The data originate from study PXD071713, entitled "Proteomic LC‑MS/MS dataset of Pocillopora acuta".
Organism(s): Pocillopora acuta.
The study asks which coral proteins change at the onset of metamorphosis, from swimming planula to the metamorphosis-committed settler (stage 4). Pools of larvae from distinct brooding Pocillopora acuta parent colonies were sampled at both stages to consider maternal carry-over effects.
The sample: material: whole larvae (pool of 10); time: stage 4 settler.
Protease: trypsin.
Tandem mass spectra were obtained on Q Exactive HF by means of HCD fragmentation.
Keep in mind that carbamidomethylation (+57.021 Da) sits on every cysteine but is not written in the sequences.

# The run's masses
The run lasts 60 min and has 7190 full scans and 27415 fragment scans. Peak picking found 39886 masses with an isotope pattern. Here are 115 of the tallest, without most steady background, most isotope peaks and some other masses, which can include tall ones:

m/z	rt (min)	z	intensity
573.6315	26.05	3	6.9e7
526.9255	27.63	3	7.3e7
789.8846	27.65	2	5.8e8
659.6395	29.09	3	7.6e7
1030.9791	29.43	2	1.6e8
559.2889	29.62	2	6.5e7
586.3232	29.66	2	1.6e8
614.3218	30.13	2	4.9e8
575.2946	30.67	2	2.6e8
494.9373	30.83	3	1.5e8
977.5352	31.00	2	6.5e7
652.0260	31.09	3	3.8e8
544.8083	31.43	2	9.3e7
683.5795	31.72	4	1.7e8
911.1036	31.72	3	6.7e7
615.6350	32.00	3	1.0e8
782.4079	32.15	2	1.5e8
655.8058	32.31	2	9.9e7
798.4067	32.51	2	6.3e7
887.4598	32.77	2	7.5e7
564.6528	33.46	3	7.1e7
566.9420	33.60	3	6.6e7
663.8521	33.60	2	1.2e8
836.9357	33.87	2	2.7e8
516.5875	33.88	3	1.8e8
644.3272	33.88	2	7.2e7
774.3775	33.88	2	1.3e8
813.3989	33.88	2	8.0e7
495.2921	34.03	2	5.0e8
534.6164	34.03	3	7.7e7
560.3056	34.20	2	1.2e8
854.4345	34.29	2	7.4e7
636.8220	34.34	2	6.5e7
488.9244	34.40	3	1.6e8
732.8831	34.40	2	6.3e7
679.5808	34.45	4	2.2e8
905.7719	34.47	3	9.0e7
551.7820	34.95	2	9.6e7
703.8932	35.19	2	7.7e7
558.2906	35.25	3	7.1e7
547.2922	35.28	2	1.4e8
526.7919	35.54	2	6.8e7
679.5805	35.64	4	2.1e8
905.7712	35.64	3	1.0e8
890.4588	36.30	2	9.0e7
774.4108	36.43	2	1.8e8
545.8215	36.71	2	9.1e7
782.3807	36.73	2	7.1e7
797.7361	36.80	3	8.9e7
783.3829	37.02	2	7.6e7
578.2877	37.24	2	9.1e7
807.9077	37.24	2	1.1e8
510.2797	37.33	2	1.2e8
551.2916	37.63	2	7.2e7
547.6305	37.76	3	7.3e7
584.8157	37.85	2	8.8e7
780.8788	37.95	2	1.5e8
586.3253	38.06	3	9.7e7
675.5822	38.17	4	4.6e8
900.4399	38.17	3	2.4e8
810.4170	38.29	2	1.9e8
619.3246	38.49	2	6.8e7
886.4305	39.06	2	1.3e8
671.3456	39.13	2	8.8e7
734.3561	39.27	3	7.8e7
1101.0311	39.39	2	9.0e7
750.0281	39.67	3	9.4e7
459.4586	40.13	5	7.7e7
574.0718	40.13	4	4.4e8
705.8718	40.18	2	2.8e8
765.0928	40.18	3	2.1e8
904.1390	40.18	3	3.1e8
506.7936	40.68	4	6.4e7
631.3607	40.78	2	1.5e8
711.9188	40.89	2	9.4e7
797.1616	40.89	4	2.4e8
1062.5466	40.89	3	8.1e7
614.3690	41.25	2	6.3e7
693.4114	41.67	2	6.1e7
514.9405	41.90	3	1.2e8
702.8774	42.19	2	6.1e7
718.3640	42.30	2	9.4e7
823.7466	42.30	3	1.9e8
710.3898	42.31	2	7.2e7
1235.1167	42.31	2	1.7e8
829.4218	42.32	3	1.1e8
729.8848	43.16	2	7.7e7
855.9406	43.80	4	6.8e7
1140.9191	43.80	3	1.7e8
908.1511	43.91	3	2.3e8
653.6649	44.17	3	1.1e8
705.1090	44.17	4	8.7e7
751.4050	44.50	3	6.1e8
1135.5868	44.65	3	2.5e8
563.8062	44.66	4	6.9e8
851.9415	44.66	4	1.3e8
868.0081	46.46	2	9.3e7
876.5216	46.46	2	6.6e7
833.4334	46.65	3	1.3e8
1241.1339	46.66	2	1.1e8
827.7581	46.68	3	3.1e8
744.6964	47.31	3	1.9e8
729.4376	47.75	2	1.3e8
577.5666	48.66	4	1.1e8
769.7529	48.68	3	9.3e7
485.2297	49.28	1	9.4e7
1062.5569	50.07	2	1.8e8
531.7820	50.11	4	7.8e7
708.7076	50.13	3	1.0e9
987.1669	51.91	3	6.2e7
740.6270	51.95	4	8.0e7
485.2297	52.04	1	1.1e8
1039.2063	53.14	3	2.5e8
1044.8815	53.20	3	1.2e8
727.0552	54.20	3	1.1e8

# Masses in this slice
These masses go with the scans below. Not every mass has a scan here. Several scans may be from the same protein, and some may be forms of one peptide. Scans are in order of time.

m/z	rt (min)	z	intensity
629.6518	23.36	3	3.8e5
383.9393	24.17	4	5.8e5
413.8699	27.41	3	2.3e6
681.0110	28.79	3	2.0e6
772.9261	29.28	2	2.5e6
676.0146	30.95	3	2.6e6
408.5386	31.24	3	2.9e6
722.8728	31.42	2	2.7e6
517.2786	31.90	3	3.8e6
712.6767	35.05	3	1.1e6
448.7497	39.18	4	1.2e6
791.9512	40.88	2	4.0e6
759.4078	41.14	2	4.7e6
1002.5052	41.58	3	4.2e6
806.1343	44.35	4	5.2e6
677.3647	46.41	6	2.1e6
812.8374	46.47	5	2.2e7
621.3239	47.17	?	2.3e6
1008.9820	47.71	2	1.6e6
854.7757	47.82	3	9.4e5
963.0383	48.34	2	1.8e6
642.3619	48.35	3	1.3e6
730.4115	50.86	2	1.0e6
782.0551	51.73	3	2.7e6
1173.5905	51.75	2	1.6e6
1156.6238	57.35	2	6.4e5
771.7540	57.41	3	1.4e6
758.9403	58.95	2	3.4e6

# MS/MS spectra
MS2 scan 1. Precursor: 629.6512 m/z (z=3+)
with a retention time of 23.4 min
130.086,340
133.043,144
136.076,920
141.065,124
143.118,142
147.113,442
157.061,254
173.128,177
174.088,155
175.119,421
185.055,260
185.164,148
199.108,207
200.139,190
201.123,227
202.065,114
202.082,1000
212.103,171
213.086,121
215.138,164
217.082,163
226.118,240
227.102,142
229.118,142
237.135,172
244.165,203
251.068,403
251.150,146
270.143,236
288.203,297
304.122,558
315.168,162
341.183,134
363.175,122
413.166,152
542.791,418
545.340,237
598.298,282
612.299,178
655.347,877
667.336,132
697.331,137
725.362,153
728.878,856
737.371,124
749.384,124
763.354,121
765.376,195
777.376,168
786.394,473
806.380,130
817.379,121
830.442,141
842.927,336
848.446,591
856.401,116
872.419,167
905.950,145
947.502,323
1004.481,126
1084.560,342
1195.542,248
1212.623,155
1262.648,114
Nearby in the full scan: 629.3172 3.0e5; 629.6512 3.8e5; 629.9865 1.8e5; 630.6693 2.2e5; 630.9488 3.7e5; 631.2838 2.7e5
Best match: SNLDFPQHVSTDKEIR isolated at M+1
Est. probability: 99%
From: Peptidase M3A/M3B catalytic domain-containing protein (PMEA_00014028, A0AAU9WYL3, Pocillopora meandrina)
Fragment annotation:
175.119,y1
288.203,y2
545.340,y4
848.446,y7
542.791,y9++
1212.623,y10
655.347,y11++
728.878,y12++
786.394,y13++
842.927,y14++
202.082,b2
315.168,b3
830.442,y7-H2O
185.055,b2-NH3
413.166,b4-NH3
174.088,a2
201.123,int LD-CO
217.082,int TD
226.118,int PQ
229.118,int LD
237.135,int HV
363.175,int PQH

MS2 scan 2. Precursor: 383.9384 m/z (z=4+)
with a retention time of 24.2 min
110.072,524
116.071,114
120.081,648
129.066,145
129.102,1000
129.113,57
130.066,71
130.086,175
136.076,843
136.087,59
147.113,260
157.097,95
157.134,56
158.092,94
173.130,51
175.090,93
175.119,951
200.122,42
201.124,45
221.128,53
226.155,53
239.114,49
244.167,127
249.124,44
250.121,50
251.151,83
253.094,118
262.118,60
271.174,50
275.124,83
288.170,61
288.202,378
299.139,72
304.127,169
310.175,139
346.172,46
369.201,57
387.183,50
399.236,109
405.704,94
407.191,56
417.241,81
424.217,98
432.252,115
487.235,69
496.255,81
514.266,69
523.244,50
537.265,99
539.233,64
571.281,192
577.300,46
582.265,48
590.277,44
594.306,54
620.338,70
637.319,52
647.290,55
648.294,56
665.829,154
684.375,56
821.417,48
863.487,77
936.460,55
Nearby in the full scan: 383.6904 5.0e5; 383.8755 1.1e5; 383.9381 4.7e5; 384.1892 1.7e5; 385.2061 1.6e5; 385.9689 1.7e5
Best match: MAGSLHDHIFNYK
Est. probability: 99%
From: Amine oxidase (pdam_00001437, A0A3M6V3K4, Pocillopora damicornis)
Fragment annotation:
147.113,y1
310.175,y2
424.217,y3
571.281,y4
684.375,y5
821.417,y6
936.460,y7
537.265,y8++
637.319,y10++
665.829,y11++
299.139,b6++
129.102,y1-H2O
130.086,y1-NH3
407.191,y3-NH3
175.090,a2
110.072,immonium H
120.081,immonium F
136.076,immonium Y

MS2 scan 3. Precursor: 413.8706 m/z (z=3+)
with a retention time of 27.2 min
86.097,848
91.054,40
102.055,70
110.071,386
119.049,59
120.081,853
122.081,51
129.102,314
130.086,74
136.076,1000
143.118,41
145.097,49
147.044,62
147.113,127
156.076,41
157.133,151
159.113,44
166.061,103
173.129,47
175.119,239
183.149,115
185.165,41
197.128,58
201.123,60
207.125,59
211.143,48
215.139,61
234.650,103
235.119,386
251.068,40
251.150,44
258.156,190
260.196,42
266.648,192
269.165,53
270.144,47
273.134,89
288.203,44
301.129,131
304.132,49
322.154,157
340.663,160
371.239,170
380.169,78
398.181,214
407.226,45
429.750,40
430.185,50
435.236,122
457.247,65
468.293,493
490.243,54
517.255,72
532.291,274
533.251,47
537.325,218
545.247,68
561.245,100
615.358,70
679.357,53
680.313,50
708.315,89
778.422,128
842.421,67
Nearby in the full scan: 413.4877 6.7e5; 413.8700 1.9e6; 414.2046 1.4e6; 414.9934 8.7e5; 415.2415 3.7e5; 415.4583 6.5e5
Best match: YPHYFPIM[Oxidation]R
Est. probability: 99%
From: Peptidase M3A/M3B catalytic domain-containing protein (PMEA_00014028, A0AAU9WYL3, Pocillopora meandrina)
Fragment annotation:
175.119,y1
322.154,y2
435.236,y3
532.291,y4
266.648,y4++
679.357,y5
842.421,y6
490.243,y7++
398.181,b3
561.245,b4
708.315,b5
533.251,b8++
258.156,y2-CH4SO
371.239,y3-CH4SO
468.293,y4-CH4SO
234.650,y4-CH4SO++
615.358,y5-CH4SO
778.422,y6-CH4SO
380.169,b3-H2O
680.313,a5
183.149,int PI-CO
207.125,int PH-CO
211.143,int PI
235.119,int PH
273.134,int HY-CO
301.129,int HY
545.247,int PHYF
86.097,immonium L/I
110.071,immonium H
120.081,immonium F
136.076,immonium Y

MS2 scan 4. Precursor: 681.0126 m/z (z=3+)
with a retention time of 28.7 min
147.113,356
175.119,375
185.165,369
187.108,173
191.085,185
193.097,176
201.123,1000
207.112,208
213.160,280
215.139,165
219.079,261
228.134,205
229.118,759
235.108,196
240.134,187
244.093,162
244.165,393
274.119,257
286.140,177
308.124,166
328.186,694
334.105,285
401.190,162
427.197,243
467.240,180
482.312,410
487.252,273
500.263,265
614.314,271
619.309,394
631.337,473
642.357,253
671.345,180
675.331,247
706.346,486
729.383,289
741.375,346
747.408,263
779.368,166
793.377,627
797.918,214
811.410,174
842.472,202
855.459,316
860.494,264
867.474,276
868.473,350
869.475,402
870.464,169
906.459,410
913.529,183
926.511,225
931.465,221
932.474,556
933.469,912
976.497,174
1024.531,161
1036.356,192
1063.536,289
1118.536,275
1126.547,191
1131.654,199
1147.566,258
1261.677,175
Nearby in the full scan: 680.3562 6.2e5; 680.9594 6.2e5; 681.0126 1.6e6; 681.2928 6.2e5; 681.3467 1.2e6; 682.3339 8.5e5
Best match: M[Oxidation]ADLLGYPTHASHITELR
Est. probability: 90%
From: Peptidase M3A/M3B catalytic domain-containing protein (PMEA_00014028, A0AAU9WYL3, Pocillopora meandrina)
Fragment annotation:
175.119,y1
855.459,y7
926.511,y8
1261.677,y11
631.337,y11++
741.375,y13++
797.918,y14++
219.079,b2
334.105,b3
191.085,a2
675.331,parent-NH3+++

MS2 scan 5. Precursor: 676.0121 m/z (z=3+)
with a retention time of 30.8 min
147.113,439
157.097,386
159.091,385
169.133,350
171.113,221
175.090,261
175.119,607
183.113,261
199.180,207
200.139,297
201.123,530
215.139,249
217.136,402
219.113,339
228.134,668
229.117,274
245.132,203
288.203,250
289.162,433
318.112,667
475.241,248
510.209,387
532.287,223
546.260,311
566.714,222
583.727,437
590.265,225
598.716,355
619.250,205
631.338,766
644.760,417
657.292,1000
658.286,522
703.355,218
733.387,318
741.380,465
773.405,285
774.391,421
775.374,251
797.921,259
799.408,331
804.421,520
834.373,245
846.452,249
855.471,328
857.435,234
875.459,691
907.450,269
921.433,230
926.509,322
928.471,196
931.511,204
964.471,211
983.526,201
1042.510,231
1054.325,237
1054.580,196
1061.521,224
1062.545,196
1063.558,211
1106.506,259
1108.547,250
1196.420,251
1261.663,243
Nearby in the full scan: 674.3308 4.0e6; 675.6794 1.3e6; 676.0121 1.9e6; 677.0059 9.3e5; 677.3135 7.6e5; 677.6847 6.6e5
Best match: MADLLGYPTHASHITELR isolated at M+1
Est. probability: 99%
From: Peptidase M3A/M3B catalytic domain-containing protein (PMEA_00014028, A0AAU9WYL3, Pocillopora meandrina)
Fragment annotation:
175.119,y1
288.203,y2
855.471,y7
926.509,y8
1063.558,y9
532.287,y9++
1261.663,y11
631.338,y11++
741.380,y13++
797.921,y14++
318.112,b3
175.090,a2

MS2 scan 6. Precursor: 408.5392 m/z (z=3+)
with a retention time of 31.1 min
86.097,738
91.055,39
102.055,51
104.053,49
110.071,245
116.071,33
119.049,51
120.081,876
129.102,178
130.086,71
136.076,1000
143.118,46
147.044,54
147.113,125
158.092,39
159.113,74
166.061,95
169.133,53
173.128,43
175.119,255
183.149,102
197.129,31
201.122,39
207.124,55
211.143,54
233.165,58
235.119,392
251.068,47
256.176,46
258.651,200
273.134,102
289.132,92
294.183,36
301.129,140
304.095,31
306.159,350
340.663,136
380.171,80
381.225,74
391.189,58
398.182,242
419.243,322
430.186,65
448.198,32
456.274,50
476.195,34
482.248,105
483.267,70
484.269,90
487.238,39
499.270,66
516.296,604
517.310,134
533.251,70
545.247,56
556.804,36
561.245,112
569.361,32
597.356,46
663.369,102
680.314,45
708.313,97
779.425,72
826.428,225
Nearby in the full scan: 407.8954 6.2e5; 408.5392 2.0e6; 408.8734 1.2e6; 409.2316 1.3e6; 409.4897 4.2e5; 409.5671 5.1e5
Against scan 3, the neutral mass is about 15.99 Da lighter. Shared peaks include scan 3's b3, b4, b5 and y1. Moved by the same mass, divided by the ion's charge: that scan's y2 to 306.159, y3 to 419.243, y4 to 516.296, y4++ to 258.651, y5 to 663.369.
Best match: YPHYFPIMR
Est. probability: 99%
From: Peptidase M3A/M3B catalytic domain-containing protein (PMEA_00014028, A0AAU9WYL3, Pocillopora meandrina)
Fragment annotation:
175.119,y1
306.159,y2
419.243,y3
516.296,y4
258.651,y4++
663.369,y5
826.428,y6
482.248,y7++
398.182,b3
561.245,b4
708.313,b5
158.092,y1-NH3
289.132,y2-NH3
499.270,y4-NH3
380.171,b3-H2O
533.251,a4
680.314,a5
183.149,int PI-CO
207.124,int PH-CO
211.143,int PI
235.119,int PH
273.134,int HY-CO
301.129,int HY
448.198,int HYF
545.247,int PHYF
86.097,immonium L/I
104.053,immonium M
110.071,immonium H
120.081,immonium F
136.076,immonium Y

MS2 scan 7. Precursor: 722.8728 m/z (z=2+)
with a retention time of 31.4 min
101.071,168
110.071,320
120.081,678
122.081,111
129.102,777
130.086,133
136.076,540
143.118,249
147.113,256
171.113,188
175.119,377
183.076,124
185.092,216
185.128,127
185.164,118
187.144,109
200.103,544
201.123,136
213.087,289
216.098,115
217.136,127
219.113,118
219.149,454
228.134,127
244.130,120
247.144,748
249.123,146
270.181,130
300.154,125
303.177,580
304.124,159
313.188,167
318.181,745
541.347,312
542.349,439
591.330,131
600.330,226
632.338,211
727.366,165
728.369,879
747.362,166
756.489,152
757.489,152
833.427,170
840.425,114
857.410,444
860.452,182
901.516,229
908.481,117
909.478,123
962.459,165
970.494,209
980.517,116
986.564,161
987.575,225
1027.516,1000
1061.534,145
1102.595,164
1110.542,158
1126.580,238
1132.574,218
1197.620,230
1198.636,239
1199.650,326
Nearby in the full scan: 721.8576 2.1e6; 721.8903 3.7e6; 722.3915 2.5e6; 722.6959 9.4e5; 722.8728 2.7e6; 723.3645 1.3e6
Best match: AQIAVECLDALNK
Est. probability: 90%
From: F-ATPase delta subunit (pdam_00012251, A0A3M6TJ77, Pocillopora damicornis)
Fragment annotation:
147.113,y1
833.427,y7
962.459,y8
1061.534,y9
1132.574,y10
200.103,b2
313.188,b3
129.102,y1-H2O
130.086,y1-NH3
244.130,y2-NH3
183.076,b2-NH3
101.071,immonium Q

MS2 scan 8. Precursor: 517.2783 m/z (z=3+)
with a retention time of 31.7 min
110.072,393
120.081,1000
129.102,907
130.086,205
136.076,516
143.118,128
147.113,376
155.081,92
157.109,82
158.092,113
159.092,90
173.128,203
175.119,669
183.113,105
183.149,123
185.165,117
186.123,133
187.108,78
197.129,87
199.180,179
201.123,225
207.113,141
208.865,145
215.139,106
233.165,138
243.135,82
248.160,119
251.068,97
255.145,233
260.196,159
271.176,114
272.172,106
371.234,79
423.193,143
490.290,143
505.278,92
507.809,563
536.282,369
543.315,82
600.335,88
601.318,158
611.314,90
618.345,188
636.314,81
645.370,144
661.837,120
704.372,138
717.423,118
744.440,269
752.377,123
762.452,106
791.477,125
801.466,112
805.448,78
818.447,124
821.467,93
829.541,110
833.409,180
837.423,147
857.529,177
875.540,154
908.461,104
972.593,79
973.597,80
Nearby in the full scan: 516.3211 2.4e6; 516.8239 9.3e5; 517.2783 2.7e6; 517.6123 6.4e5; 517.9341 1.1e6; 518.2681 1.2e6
Best match: DGLHLPAEVQTEIK
Est. probability: 99%
From: Peptidase M3A/M3B catalytic domain-containing protein (PMEA_00014028, A0AAU9WYL3, Pocillopora meandrina)
Fragment annotation:
147.113,y1
260.196,y2
490.290,y4
618.345,y5
717.423,y6
423.193,b4
536.282,b5
704.372,b7
833.409,b8
129.102,y1-H2O
130.086,y1-NH3
371.234,y3-H2O
600.335,y5-H2O
601.318,y5-NH3
110.072,immonium H
Probably mixed in: RLEVFVLR (2+), giving y1 175.119, b5 645.370, b6 744.440, y6 762.452, b7 857.529

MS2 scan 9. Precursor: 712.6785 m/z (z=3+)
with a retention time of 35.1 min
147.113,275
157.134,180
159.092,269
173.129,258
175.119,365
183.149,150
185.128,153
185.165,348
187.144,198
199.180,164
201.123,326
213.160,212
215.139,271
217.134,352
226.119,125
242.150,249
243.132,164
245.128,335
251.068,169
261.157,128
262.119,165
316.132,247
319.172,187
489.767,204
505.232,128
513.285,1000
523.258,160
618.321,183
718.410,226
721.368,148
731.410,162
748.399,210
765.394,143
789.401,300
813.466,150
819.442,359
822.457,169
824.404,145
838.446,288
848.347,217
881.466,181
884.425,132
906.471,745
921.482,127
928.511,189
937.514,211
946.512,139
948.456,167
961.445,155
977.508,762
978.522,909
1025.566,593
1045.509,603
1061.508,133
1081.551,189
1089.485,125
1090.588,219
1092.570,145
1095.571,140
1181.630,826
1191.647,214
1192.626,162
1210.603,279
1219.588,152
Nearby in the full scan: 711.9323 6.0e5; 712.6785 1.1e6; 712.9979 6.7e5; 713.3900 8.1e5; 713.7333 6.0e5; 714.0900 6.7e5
Best match: FGHAACFGLQPGCLLADGSR isolated at M+2
Est. probability: 90%
From: Peptidase M3A/M3B catalytic domain-containing protein (PMEA_00014028, A0AAU9WYL3, Pocillopora meandrina)
Fragment annotation:
175.119,y1
319.172,y3
505.232,y5
618.321,y6
731.410,y7
948.456,y9
1045.509,y10
523.258,y10++
848.347,b8
961.445,b9
1089.485,b10
245.128,y2-NH3

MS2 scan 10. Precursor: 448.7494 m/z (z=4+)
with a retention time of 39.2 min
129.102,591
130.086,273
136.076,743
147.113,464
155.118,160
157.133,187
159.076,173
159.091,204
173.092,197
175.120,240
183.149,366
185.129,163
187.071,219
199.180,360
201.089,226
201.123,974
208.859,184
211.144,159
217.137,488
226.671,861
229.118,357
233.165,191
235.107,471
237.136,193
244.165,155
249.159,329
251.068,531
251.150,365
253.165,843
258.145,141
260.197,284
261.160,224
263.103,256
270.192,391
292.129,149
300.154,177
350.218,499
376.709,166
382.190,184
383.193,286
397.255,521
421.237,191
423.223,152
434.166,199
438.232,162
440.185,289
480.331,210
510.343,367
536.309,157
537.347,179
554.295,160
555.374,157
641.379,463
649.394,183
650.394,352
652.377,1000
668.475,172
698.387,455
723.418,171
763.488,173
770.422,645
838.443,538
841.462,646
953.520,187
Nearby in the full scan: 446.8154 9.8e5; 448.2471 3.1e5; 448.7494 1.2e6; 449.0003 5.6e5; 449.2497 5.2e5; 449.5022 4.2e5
Best match: LRPLGDADLAEMLHLK
Est. probability: 99%
From: Peptidase M3A/M3B catalytic domain-containing protein (PMEA_00014028, A0AAU9WYL3, Pocillopora meandrina)
Fragment annotation:
147.113,y1
260.197,y2
397.255,y3
510.343,y4
641.379,y5
770.422,y6
841.462,y7
421.237,y7++
270.192,b2
480.331,b4
537.347,b5
652.377,b6
723.418,b7
838.443,b8
129.102,y1-H2O
130.086,y1-NH3
376.709,y6-H2O++
253.165,b2-NH3
350.218,b3-NH3
175.120,b3-H2O++
300.154,int ADL
382.190,int MLH
383.193,int PLGD

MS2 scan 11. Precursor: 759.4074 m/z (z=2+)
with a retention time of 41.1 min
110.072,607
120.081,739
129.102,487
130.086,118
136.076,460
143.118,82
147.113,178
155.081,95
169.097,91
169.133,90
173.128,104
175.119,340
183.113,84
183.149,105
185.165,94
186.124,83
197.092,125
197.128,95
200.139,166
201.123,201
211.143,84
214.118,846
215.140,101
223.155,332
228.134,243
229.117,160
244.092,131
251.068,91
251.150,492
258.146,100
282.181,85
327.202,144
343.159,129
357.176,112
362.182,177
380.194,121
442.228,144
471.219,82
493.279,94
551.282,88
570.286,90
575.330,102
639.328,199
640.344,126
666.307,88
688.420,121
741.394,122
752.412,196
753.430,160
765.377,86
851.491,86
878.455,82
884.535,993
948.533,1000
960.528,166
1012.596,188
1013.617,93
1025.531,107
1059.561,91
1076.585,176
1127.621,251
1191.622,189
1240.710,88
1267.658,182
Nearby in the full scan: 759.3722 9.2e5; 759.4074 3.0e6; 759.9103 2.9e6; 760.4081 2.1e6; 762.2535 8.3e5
Best match: HLELFLVDEFQK
Est. probability: 90%
From: Vacuolar protein sorting-associated protein 35 (PMEA_00001013, A0AAU9VR87, Pocillopora meandrina)
Fragment annotation:
147.113,y1
551.282,y4
666.307,y5
765.377,y6
878.455,y7
1025.531,y8
1267.658,y10
251.150,b2
380.194,b3
493.279,b4
640.344,b5
753.430,b6
129.102,y1-H2O
130.086,y1-NH3
258.146,y2-NH3
362.182,b3-H2O
223.155,a2
110.072,immonium H
120.081,immonium F

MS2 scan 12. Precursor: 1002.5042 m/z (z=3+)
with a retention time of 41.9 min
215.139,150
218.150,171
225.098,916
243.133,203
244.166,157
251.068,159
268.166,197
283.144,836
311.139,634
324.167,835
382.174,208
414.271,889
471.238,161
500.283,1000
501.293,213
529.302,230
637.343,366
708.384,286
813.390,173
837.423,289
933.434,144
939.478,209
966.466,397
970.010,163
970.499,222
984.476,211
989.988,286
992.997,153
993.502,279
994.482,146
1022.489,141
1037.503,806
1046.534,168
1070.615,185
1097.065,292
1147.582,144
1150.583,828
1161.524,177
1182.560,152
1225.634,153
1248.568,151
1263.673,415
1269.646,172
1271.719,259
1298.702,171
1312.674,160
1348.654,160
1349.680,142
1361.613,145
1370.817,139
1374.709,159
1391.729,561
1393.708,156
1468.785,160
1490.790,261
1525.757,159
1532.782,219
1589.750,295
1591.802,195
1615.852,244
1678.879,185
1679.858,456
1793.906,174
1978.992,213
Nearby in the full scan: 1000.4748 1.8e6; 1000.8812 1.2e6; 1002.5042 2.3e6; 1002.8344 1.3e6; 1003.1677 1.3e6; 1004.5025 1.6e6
Best match: YFASSGTVTINADSTVQILAEEAHPIDR
Est. probability: 99%
From: F-ATPase delta subunit (pdam_00012251, A0A3M6TJ77, Pocillopora damicornis)
Fragment annotation:
500.283,y4
637.343,y5
708.384,y6
837.423,y7
966.466,y8
1037.503,y9
1150.583,y10
1263.673,y11
1391.729,y12
1490.790,y13
1678.879,y15
1793.906,y16
1978.992,y18
989.988,y18++
1046.534,y19++
1097.065,y20++
1225.634,y23++
1312.674,y25++
311.139,b2
382.174,b3
1374.709,y12-NH3
1349.680,b26-H2O++
283.144,a2
215.139,int TI

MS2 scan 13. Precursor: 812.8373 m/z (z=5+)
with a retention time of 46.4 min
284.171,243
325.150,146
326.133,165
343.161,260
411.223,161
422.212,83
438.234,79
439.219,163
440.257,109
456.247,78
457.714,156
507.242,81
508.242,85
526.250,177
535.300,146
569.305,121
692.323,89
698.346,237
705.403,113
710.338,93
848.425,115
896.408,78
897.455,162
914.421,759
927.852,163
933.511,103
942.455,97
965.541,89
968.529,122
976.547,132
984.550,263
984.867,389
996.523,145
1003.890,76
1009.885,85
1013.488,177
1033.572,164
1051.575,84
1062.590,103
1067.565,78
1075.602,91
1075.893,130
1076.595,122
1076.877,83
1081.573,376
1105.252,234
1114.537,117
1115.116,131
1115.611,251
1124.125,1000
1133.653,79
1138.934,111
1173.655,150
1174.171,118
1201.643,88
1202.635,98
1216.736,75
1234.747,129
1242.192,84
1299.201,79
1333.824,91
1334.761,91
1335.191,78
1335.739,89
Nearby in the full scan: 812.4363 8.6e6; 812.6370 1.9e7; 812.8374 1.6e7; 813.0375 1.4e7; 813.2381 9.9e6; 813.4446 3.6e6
Best match: QVDLSTTAGSFGILANHVPTLATLRPGLLTVTDEEGVHK isolated at M+2
Est. probability: 95%
From: F-ATPase delta subunit (pdam_00012251, A0A3M6TJ77, Pocillopora damicornis)
Fragment annotation:
284.171,y2
440.257,y4
569.305,y5
698.346,y6
914.421,y8
457.714,y8++
1013.488,y9
507.242,y9++
1114.537,y10
968.529,y18++
1075.602,y20++
1124.125,y21++
1173.655,y22++
1242.192,y23++
1299.201,y24++
927.852,y26+++
965.541,y27+++
984.550,y28+++
1033.572,y29+++
1062.590,y30+++
1081.573,y31+++
1105.252,y32+++
1138.934,y33+++
1201.643,y35+++
343.161,b3
456.247,b4
896.408,y8-H2O
1115.116,y21-H2O++
1115.611,y21-NH3++
325.150,b3-H2O
326.133,b3-NH3
438.234,b4-H2O
439.219,b4-NH3
526.250,b5-NH3
942.455,b10-H2O
848.425,b17-NH3++
897.455,b18-H2O++
996.523,b20-H2O++
422.212,int ANHV

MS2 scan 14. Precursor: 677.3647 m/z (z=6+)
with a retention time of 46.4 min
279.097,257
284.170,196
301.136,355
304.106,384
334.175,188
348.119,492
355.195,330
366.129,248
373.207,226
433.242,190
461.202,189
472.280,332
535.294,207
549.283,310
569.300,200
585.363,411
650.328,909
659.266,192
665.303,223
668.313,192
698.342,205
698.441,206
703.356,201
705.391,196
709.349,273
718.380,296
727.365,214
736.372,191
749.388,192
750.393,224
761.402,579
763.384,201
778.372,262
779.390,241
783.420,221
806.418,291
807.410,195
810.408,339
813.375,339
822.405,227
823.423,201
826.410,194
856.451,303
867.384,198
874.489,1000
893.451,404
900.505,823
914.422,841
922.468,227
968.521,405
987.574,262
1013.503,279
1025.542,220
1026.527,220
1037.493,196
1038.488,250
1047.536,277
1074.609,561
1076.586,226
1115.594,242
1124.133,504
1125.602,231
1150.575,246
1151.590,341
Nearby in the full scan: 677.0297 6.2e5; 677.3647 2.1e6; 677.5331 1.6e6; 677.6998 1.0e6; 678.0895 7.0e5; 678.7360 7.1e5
Best match: QVDLSTTAGSFGILANHVPTLATLRPGLLTVTDEEGVHK isolated at M+1
Est. probability: 45%
Close rivals: QVDLSTTAGSFGILAN[Deamidated]HVPTLATLRPGLLTVTDEEGVHK [10%]
From: F-ATPase delta subunit (pdam_00012251, A0A3M6TJ77, Pocillopora damicornis), if the peptide is right
Fragment annotation, taking the likeliest candidate:
284.170,y2
569.300,y5
698.342,y6
813.375,y7
914.422,y8
1013.503,y9
968.521,y18++
1124.133,y21++
1115.594,y21-NH3++
727.365,b7-H2O

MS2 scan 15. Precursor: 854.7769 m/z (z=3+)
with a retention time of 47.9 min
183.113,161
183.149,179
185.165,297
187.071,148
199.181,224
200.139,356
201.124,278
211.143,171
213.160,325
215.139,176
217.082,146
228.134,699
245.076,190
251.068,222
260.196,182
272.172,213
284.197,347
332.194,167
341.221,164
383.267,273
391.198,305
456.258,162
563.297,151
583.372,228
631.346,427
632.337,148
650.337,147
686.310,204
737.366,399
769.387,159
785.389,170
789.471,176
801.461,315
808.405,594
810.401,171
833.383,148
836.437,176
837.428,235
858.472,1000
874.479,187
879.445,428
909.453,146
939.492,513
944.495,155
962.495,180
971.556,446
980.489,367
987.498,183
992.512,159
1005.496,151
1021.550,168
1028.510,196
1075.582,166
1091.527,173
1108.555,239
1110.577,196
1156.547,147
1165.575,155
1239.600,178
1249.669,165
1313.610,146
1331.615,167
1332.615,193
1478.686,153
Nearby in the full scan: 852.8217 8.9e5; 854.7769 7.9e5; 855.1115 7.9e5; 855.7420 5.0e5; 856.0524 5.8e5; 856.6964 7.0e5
Best match: LVAVIGDEDTCTGFLLGGIGEINAK
Est. probability: 90%
From: V-type proton ATPase subunit F (pdam_00007061, A0A3M6T8V5, Pocillopora damicornis)
Fragment annotation:
332.194,y3
631.346,y6
801.461,y8
858.472,y9
971.556,y10
1005.496,y19++
213.160,b2
284.197,b3
383.267,b4
1331.615,b13
1478.686,b14
200.139,y2-H2O
201.124,y2-NH3
1313.610,b13-H2O
185.165,a2
228.134,int LGG
341.221,int AVIG
1332.615,b13 M+1

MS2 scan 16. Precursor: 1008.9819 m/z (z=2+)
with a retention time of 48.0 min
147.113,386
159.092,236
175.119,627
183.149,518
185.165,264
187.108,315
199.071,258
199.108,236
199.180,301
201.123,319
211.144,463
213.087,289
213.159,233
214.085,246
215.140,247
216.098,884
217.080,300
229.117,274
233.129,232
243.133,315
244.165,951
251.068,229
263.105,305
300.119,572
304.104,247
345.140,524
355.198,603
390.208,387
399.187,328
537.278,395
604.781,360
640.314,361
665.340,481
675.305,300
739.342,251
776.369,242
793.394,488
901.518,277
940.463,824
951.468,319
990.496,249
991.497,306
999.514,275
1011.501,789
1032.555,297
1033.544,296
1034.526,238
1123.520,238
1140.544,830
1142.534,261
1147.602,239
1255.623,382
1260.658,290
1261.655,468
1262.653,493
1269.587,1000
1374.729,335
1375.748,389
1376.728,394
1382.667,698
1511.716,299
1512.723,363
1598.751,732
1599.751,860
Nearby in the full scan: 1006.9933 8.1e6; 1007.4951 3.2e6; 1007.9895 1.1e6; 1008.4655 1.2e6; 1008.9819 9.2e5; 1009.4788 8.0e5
Best match: ETSVSELEEAFQQFTNR isolated at M+2
Est. probability: 99%
From: V-type proton ATPase subunit F (pdam_00007061, A0A3M6T8V5, Pocillopora damicornis)
Fragment annotation:
175.119,y1
390.208,y3
537.278,y4
665.340,y5
793.394,y6
940.463,y7
1011.501,y8
1140.544,y9
1269.587,y10
1382.667,y11
1511.716,y12
1598.751,y13
776.369,y6-NH3
1123.520,y9-NH3
213.087,b2-H2O
300.119,b3-H2O
399.187,b4-H2O
1512.723,y12 M+1
1599.751,y13 M+1

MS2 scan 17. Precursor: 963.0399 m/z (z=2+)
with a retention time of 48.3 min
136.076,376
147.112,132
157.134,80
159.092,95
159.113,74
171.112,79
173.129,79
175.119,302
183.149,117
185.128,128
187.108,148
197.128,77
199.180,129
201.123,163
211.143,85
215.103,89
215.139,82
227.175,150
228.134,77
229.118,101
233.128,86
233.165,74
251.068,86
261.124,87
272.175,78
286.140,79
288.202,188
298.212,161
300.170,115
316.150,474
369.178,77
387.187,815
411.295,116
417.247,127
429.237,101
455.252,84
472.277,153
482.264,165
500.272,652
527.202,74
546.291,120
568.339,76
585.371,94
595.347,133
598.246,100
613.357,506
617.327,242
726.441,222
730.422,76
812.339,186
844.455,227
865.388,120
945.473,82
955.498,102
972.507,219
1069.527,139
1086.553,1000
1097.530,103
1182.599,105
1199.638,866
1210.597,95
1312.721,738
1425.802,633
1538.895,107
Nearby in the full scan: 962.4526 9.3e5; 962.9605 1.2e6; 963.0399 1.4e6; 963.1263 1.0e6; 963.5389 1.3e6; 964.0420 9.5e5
Best match: SDIAILLINQNIAEEIR
Est. probability: 98%
From: V-type proton ATPase subunit F (pdam_00007061, A0A3M6T8V5, Pocillopora damicornis)
Fragment annotation:
175.119,y1
288.202,y2
417.247,y3
546.291,y4
617.327,y5
844.455,y7
972.507,y8
1086.553,y9
1199.638,y10
1312.721,y11
1425.802,y12
1538.895,y13
316.150,b3
387.187,b4
500.272,b5
613.357,b6
726.441,b7
1069.527,y9-NH3
1182.599,y10-NH3
369.178,b4-H2O
482.264,b5-H2O
595.347,b6-H2O
472.277,a5
157.134,int IA-CO
185.128,int IA
199.180,int IL-CO
201.123,int DI-CO
227.175,int IL
228.134,int IN
229.118,int DI
298.212,int IAI
411.295,int IAIL

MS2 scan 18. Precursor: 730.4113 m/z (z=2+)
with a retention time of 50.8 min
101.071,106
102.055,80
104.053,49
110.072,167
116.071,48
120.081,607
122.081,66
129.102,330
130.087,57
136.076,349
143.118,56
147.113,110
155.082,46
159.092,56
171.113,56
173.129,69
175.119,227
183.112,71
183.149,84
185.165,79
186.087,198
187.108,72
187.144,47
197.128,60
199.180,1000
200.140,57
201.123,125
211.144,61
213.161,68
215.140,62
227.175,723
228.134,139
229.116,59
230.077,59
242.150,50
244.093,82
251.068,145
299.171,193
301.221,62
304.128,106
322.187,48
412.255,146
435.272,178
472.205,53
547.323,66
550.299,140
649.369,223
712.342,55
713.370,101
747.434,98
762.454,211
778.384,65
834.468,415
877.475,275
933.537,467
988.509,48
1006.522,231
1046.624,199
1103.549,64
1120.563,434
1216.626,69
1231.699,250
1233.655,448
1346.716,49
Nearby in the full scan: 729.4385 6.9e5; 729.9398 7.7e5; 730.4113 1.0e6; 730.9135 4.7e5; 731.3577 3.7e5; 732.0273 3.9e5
Best match: ILLNEDIVDLFR
Est. probability: 99%
From: T-complex protein 11-like protein 1 (pdam_00020425, A0A3M6TMF8, Pocillopora damicornis)
Fragment annotation:
175.119,y1
322.187,y2
435.272,y3
550.299,y4
649.369,y5
762.454,y6
877.475,y7
1006.522,y8
1120.563,y9
1233.655,y10
227.175,b2
988.509,y8-H2O
1216.626,y10-NH3
199.180,a2
185.165,int IV-CO
200.140,int LN-CO
201.123,int DI-CO
213.161,int IV
228.134,int LN
229.116,int DI
244.093,int NE
472.205,int LNED
102.055,immonium E
120.081,immonium F
Probably mixed in: LIGQIVSSITASLR (2+), giving b4 412.255, y5 547.323, y7 747.434, y8 834.468, y9 933.537, y10 1046.624, y12 1231.699

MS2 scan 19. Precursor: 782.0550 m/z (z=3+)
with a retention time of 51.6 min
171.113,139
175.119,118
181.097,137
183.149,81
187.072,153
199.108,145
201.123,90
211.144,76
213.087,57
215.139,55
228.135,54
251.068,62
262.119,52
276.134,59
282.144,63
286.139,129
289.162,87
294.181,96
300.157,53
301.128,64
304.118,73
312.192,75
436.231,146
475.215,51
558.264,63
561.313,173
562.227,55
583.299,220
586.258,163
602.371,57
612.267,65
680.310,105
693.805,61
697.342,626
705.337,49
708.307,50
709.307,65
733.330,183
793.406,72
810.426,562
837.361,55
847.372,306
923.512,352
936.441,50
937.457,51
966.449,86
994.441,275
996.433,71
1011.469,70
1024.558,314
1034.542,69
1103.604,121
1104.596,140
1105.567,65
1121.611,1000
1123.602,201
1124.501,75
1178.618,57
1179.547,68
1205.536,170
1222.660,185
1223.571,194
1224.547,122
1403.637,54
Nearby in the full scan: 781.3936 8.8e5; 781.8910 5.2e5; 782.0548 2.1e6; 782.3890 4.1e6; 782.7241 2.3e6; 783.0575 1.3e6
Best match: DAVYHFNFQTPTLLNFFNR
Est. probability: 99%
From: Amine oxidase (pdam_00001437, A0A3M6V3K4, Pocillopora damicornis)
Fragment annotation:
175.119,y1
289.162,y2
436.231,y3
583.299,y4
697.342,y5
810.426,y6
923.512,y7
1024.558,y8
1121.611,y9
561.313,y9++
1222.660,y10
187.072,b2
286.139,b3
586.258,b5
733.330,b6
847.372,b7
994.441,b8
680.310,y5-NH3
793.406,y6-NH3
1103.604,y9-H2O
1205.536,b10-H2O
1403.637,b12-H2O
558.264,a5
705.337,a6
966.449,a8
171.113,int AV
181.097,int TP-H2O
199.108,int TP
215.139,int TL
228.135,int LN
262.119,int FN
276.134,int FQ
282.144,int TPT-H2O
294.181,int PTL-H2O
300.157,int TPT
301.128,int YH
312.192,int PTL

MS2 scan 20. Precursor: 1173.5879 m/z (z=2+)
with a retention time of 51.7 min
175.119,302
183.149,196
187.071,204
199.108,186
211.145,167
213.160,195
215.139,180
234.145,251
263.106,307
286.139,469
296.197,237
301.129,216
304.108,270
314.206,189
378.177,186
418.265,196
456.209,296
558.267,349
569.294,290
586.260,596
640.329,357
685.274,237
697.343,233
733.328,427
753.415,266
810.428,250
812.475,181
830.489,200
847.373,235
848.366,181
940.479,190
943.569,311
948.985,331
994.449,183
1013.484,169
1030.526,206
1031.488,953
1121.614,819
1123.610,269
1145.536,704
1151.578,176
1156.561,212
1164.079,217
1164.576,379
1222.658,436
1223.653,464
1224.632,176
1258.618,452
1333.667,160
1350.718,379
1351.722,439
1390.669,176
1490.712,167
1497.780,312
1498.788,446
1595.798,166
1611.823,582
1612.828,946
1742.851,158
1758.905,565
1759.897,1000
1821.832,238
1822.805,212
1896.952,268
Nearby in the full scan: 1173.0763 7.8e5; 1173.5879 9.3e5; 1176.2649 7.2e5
Best match: DAVYHFNFQTPTLLNFFNR isolated at M+2
Est. probability: 98%
From: Amine oxidase (pdam_00001437, A0A3M6V3K4, Pocillopora damicornis)
Fragment annotation:
175.119,y1
697.343,y5
810.428,y6
1121.614,y9
1222.658,y10
1350.718,y11
1497.780,y12
1611.823,y13
1758.905,y14
187.071,b2
286.139,b3
586.260,b5
733.328,b6
847.373,b7
994.449,b8
1333.667,y11-NH3
558.267,a5
1164.079,parent-NH3++
1164.576,parent-NH3++ M+1
1223.653,y10 M+1
1351.722,y11 M+1
1498.788,y12 M+1
1612.828,y13 M+1
1759.897,y14 M+1

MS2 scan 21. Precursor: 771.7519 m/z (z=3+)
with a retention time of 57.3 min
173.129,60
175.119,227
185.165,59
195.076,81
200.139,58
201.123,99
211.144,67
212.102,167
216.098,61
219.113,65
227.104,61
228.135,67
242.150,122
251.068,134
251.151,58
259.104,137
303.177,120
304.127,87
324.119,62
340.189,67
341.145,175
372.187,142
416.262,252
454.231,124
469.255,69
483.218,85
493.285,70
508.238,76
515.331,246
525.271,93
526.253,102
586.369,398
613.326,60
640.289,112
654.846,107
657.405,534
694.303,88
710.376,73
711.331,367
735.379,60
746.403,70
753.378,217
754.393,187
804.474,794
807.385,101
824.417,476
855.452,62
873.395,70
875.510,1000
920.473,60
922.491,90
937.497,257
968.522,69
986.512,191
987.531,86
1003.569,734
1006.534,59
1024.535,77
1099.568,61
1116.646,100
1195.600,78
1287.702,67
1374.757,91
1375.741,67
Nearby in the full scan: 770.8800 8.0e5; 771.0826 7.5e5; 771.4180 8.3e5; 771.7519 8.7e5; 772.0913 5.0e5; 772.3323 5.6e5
Best match: NPELADALLSGNLQAFAAVLQR isolated at M+2
Est. probability: 99%
From: Ubiquitin-like domain-containing protein (pdam_00003412, A0A3M6TA50, Pocillopora damicornis)
Fragment annotation:
175.119,y1
303.177,y2
416.262,y3
515.331,y4
586.369,y5
657.405,y6
804.474,y7
875.510,y8
1003.569,y9
1116.646,y10
1287.702,y12
1374.757,y13
212.102,b2
341.145,b3
454.231,b4
525.271,b5
640.289,b6
711.331,b7
824.417,b8
937.497,b9
1024.535,b10
1195.600,b12
195.076,b2-NH3
324.119,b3-NH3
508.238,b5-NH3
694.303,b7-NH3
807.385,b8-NH3
920.473,b9-NH3
1006.534,b10-H2O
173.129,int LS-CO
200.139,int NL-CO
201.123,int LS
219.113,int AF
227.104,int PE
228.135,int NL
242.150,int LQ
259.104,int SGN
340.189,int PEL
372.187,int LSGN
526.253,int PELAD

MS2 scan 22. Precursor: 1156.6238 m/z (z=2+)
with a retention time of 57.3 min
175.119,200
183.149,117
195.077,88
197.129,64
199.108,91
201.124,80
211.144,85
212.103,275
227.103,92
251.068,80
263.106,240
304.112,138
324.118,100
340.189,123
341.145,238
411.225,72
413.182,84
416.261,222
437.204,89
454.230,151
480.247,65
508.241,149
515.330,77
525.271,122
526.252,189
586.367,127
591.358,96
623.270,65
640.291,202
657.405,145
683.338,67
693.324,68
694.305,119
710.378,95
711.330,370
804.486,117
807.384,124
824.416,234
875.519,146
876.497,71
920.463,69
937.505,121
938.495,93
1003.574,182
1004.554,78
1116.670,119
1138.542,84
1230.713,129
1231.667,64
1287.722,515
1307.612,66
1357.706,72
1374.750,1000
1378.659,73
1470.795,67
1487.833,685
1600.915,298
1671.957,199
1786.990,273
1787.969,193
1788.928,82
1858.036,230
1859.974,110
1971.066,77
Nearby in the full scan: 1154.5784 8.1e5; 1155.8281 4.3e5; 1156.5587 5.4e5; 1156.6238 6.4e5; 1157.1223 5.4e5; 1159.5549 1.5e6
Best match: NPELADALLSGNLQAFAAVLQR isolated at M+1
Est. probability: 99%
From: Ubiquitin-like domain-containing protein (pdam_00003412, A0A3M6TA50, Pocillopora damicornis)
Fragment annotation:
175.119,y1
416.261,y3
515.330,y4
586.367,y5
657.405,y6
804.486,y7
875.519,y8
1003.574,y9
1116.670,y10
1230.713,y11
1287.722,y12
1374.750,y13
1487.833,y14
1600.915,y15
1671.957,y16
1786.990,y17
1858.036,y18
212.103,b2
341.145,b3
454.230,b4
525.271,b5
640.291,b6
711.330,b7
824.416,b8
937.505,b9
1357.706,y13-NH3
1470.795,y14-NH3
195.077,b2-NH3
324.118,b3-NH3
437.204,b4-NH3
508.241,b5-NH3
623.270,b6-NH3
693.324,b7-H2O
694.305,b7-NH3
807.384,b8-NH3
920.463,b9-NH3
683.338,a7
199.108,int PE-CO
201.124,int LS
227.103,int PE
340.189,int PEL
411.225,int PELA
526.252,int PELAD

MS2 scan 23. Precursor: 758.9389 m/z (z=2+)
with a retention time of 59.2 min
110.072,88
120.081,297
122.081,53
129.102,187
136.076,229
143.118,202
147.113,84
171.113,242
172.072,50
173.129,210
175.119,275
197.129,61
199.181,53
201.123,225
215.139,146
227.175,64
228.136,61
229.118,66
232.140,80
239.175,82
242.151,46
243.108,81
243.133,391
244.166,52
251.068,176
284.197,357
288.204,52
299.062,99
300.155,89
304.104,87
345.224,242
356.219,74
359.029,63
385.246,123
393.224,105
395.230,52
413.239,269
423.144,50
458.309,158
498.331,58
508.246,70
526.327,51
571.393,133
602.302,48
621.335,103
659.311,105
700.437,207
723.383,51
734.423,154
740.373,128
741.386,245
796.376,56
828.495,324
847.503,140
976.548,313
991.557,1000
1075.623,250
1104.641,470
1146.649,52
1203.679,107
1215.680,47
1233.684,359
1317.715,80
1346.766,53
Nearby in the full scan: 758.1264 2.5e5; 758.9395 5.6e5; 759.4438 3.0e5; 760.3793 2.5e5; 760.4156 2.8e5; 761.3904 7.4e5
Best match: GLLEIYQELLGLR
Est. probability: 99%
From: Peptidase M3A/M3B catalytic domain-containing protein (PMEA_00014028, A0AAU9WYL3, Pocillopora meandrina)
Fragment annotation:
175.119,y1
288.204,y2
345.224,y3
458.309,y4
571.393,y5
700.437,y6
828.495,y7
991.557,y8
1104.641,y9
1233.684,y10
1346.766,y11
171.113,b2
284.197,b3
413.239,b4
526.327,b5
1215.680,y10-H2O
395.230,b4-H2O
143.118,a2
385.246,a4
498.331,a5
199.181,int LL-CO
215.139,int LE-CO
227.175,int LL
243.133,int LE
356.219,int LLE
136.076,immonium Y

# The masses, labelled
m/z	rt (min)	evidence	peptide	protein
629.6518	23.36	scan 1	SNLDFPQHVSTDKEIR isolated at M+1	Peptidase M3A/M3B catalytic domain-containing protein (A0AAU9WYL3)
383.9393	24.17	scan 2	MAGSLHDHIFNYK	Amine oxidase (A0A3M6V3K4)
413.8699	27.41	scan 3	YPHYFPIM[Oxidation]R	Peptidase M3A/M3B catalytic domain-containing protein (A0AAU9WYL3)
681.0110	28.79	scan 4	M[Oxidation]ADLLGYPTHASHITELR	Peptidase M3A/M3B catalytic domain-containing protein (A0AAU9WYL3)
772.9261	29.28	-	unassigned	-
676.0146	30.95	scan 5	MADLLGYPTHASHITELR isolated at M+1	Peptidase M3A/M3B catalytic domain-containing protein (A0AAU9WYL3)
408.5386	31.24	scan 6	YPHYFPIMR	Peptidase M3A/M3B catalytic domain-containing protein (A0AAU9WYL3)
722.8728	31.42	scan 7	AQIAVECLDALNK	F-ATPase delta subunit (A0A3M6TJ77)
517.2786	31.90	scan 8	DGLHLPAEVQTEIK	Peptidase M3A/M3B catalytic domain-containing protein (A0AAU9WYL3)
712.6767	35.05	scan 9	FGHAACFGLQPGCLLADGSR isolated at M+2	Peptidase M3A/M3B catalytic domain-containing protein (A0AAU9WYL3)
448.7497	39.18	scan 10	LRPLGDADLAEMLHLK	Peptidase M3A/M3B catalytic domain-containing protein (A0AAU9WYL3)
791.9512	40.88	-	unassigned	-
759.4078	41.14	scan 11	HLELFLVDEFQK	Vacuolar protein sorting-associated protein 35 (A0AAU9VR87)
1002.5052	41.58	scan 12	YFASSGTVTINADSTVQILAEEAHPIDR	F-ATPase delta subunit (A0A3M6TJ77)
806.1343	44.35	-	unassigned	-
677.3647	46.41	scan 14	QVDLSTTAGSFGILANHVPTLATLRPGLLTVTDEEGVHK isolated at M+1 (only a guess)	F-ATPase delta subunit (A0A3M6TJ77), if the peptide is right
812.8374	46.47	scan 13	QVDLSTTAGSFGILANHVPTLATLRPGLLTVTDEEGVHK isolated at M+2	F-ATPase delta subunit (A0A3M6TJ77)
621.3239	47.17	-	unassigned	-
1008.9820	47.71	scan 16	ETSVSELEEAFQQFTNR isolated at M+2	V-type proton ATPase subunit F (A0A3M6T8V5)
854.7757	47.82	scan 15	LVAVIGDEDTCTGFLLGGIGEINAK	V-type proton ATPase subunit F (A0A3M6T8V5)
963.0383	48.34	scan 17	SDIAILLINQNIAEEIR	V-type proton ATPase subunit F (A0A3M6T8V5)
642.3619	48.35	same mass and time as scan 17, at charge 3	SDIAILLINQNIAEEIR	V-type proton ATPase subunit F (A0A3M6T8V5)
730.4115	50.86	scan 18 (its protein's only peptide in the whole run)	ILLNEDIVDLFR	T-complex protein 11-like protein 1 (A0A3M6TMF8) (rests on one peptide)
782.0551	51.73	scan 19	DAVYHFNFQTPTLLNFFNR	Amine oxidase (A0A3M6V3K4)
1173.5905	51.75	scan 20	DAVYHFNFQTPTLLNFFNR isolated at M+2	Amine oxidase (A0A3M6V3K4)
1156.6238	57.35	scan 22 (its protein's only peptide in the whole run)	NPELADALLSGNLQAFAAVLQR isolated at M+1	Ubiquitin-like domain-containing protein (A0A3M6TA50) (rests on one peptide)
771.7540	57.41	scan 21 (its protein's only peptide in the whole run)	NPELADALLSGNLQAFAAVLQR isolated at M+2	Ubiquitin-like domain-containing protein (A0A3M6TA50) (rests on one peptide)
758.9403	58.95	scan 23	GLLEIYQELLGLR	Peptidase M3A/M3B catalytic domain-containing protein (A0AAU9WYL3)

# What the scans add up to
- Scans 1, 3, 4, 5, 6, 8, 9, 10 and 23: 7 peptides of Peptidase M3A/M3B catalytic domain-containing protein (PMEA_00014028, A0AAU9WYL3, Pocillopora meandrina). These scans cover residues 61-76, 132-145, 201-209, 246-263, 282-297, 348-360 and 402-421 of its 659 residues.
- Scans 2, 19 and 20: 2 peptides of Amine oxidase (pdam_00001437, A0A3M6V3K4, Pocillopora damicornis). These scans cover residues 543-555 and 602-620 of its 793 residues.
- Scans 7, 12 and 13: 3 peptides of F-ATPase delta subunit (pdam_00012251, A0A3M6TJ77, Pocillopora damicornis). These scans cover residues 51-117 and 146-158 of its 162 residues. Scan 14 may belong here too.
- Scans 15, 16 and 17: 3 peptides of V-type proton ATPase subunit F (pdam_00007061, A0A3M6T8V5, Pocillopora damicornis). These scans cover residues 14-38 and 49-82 of its 126 residues.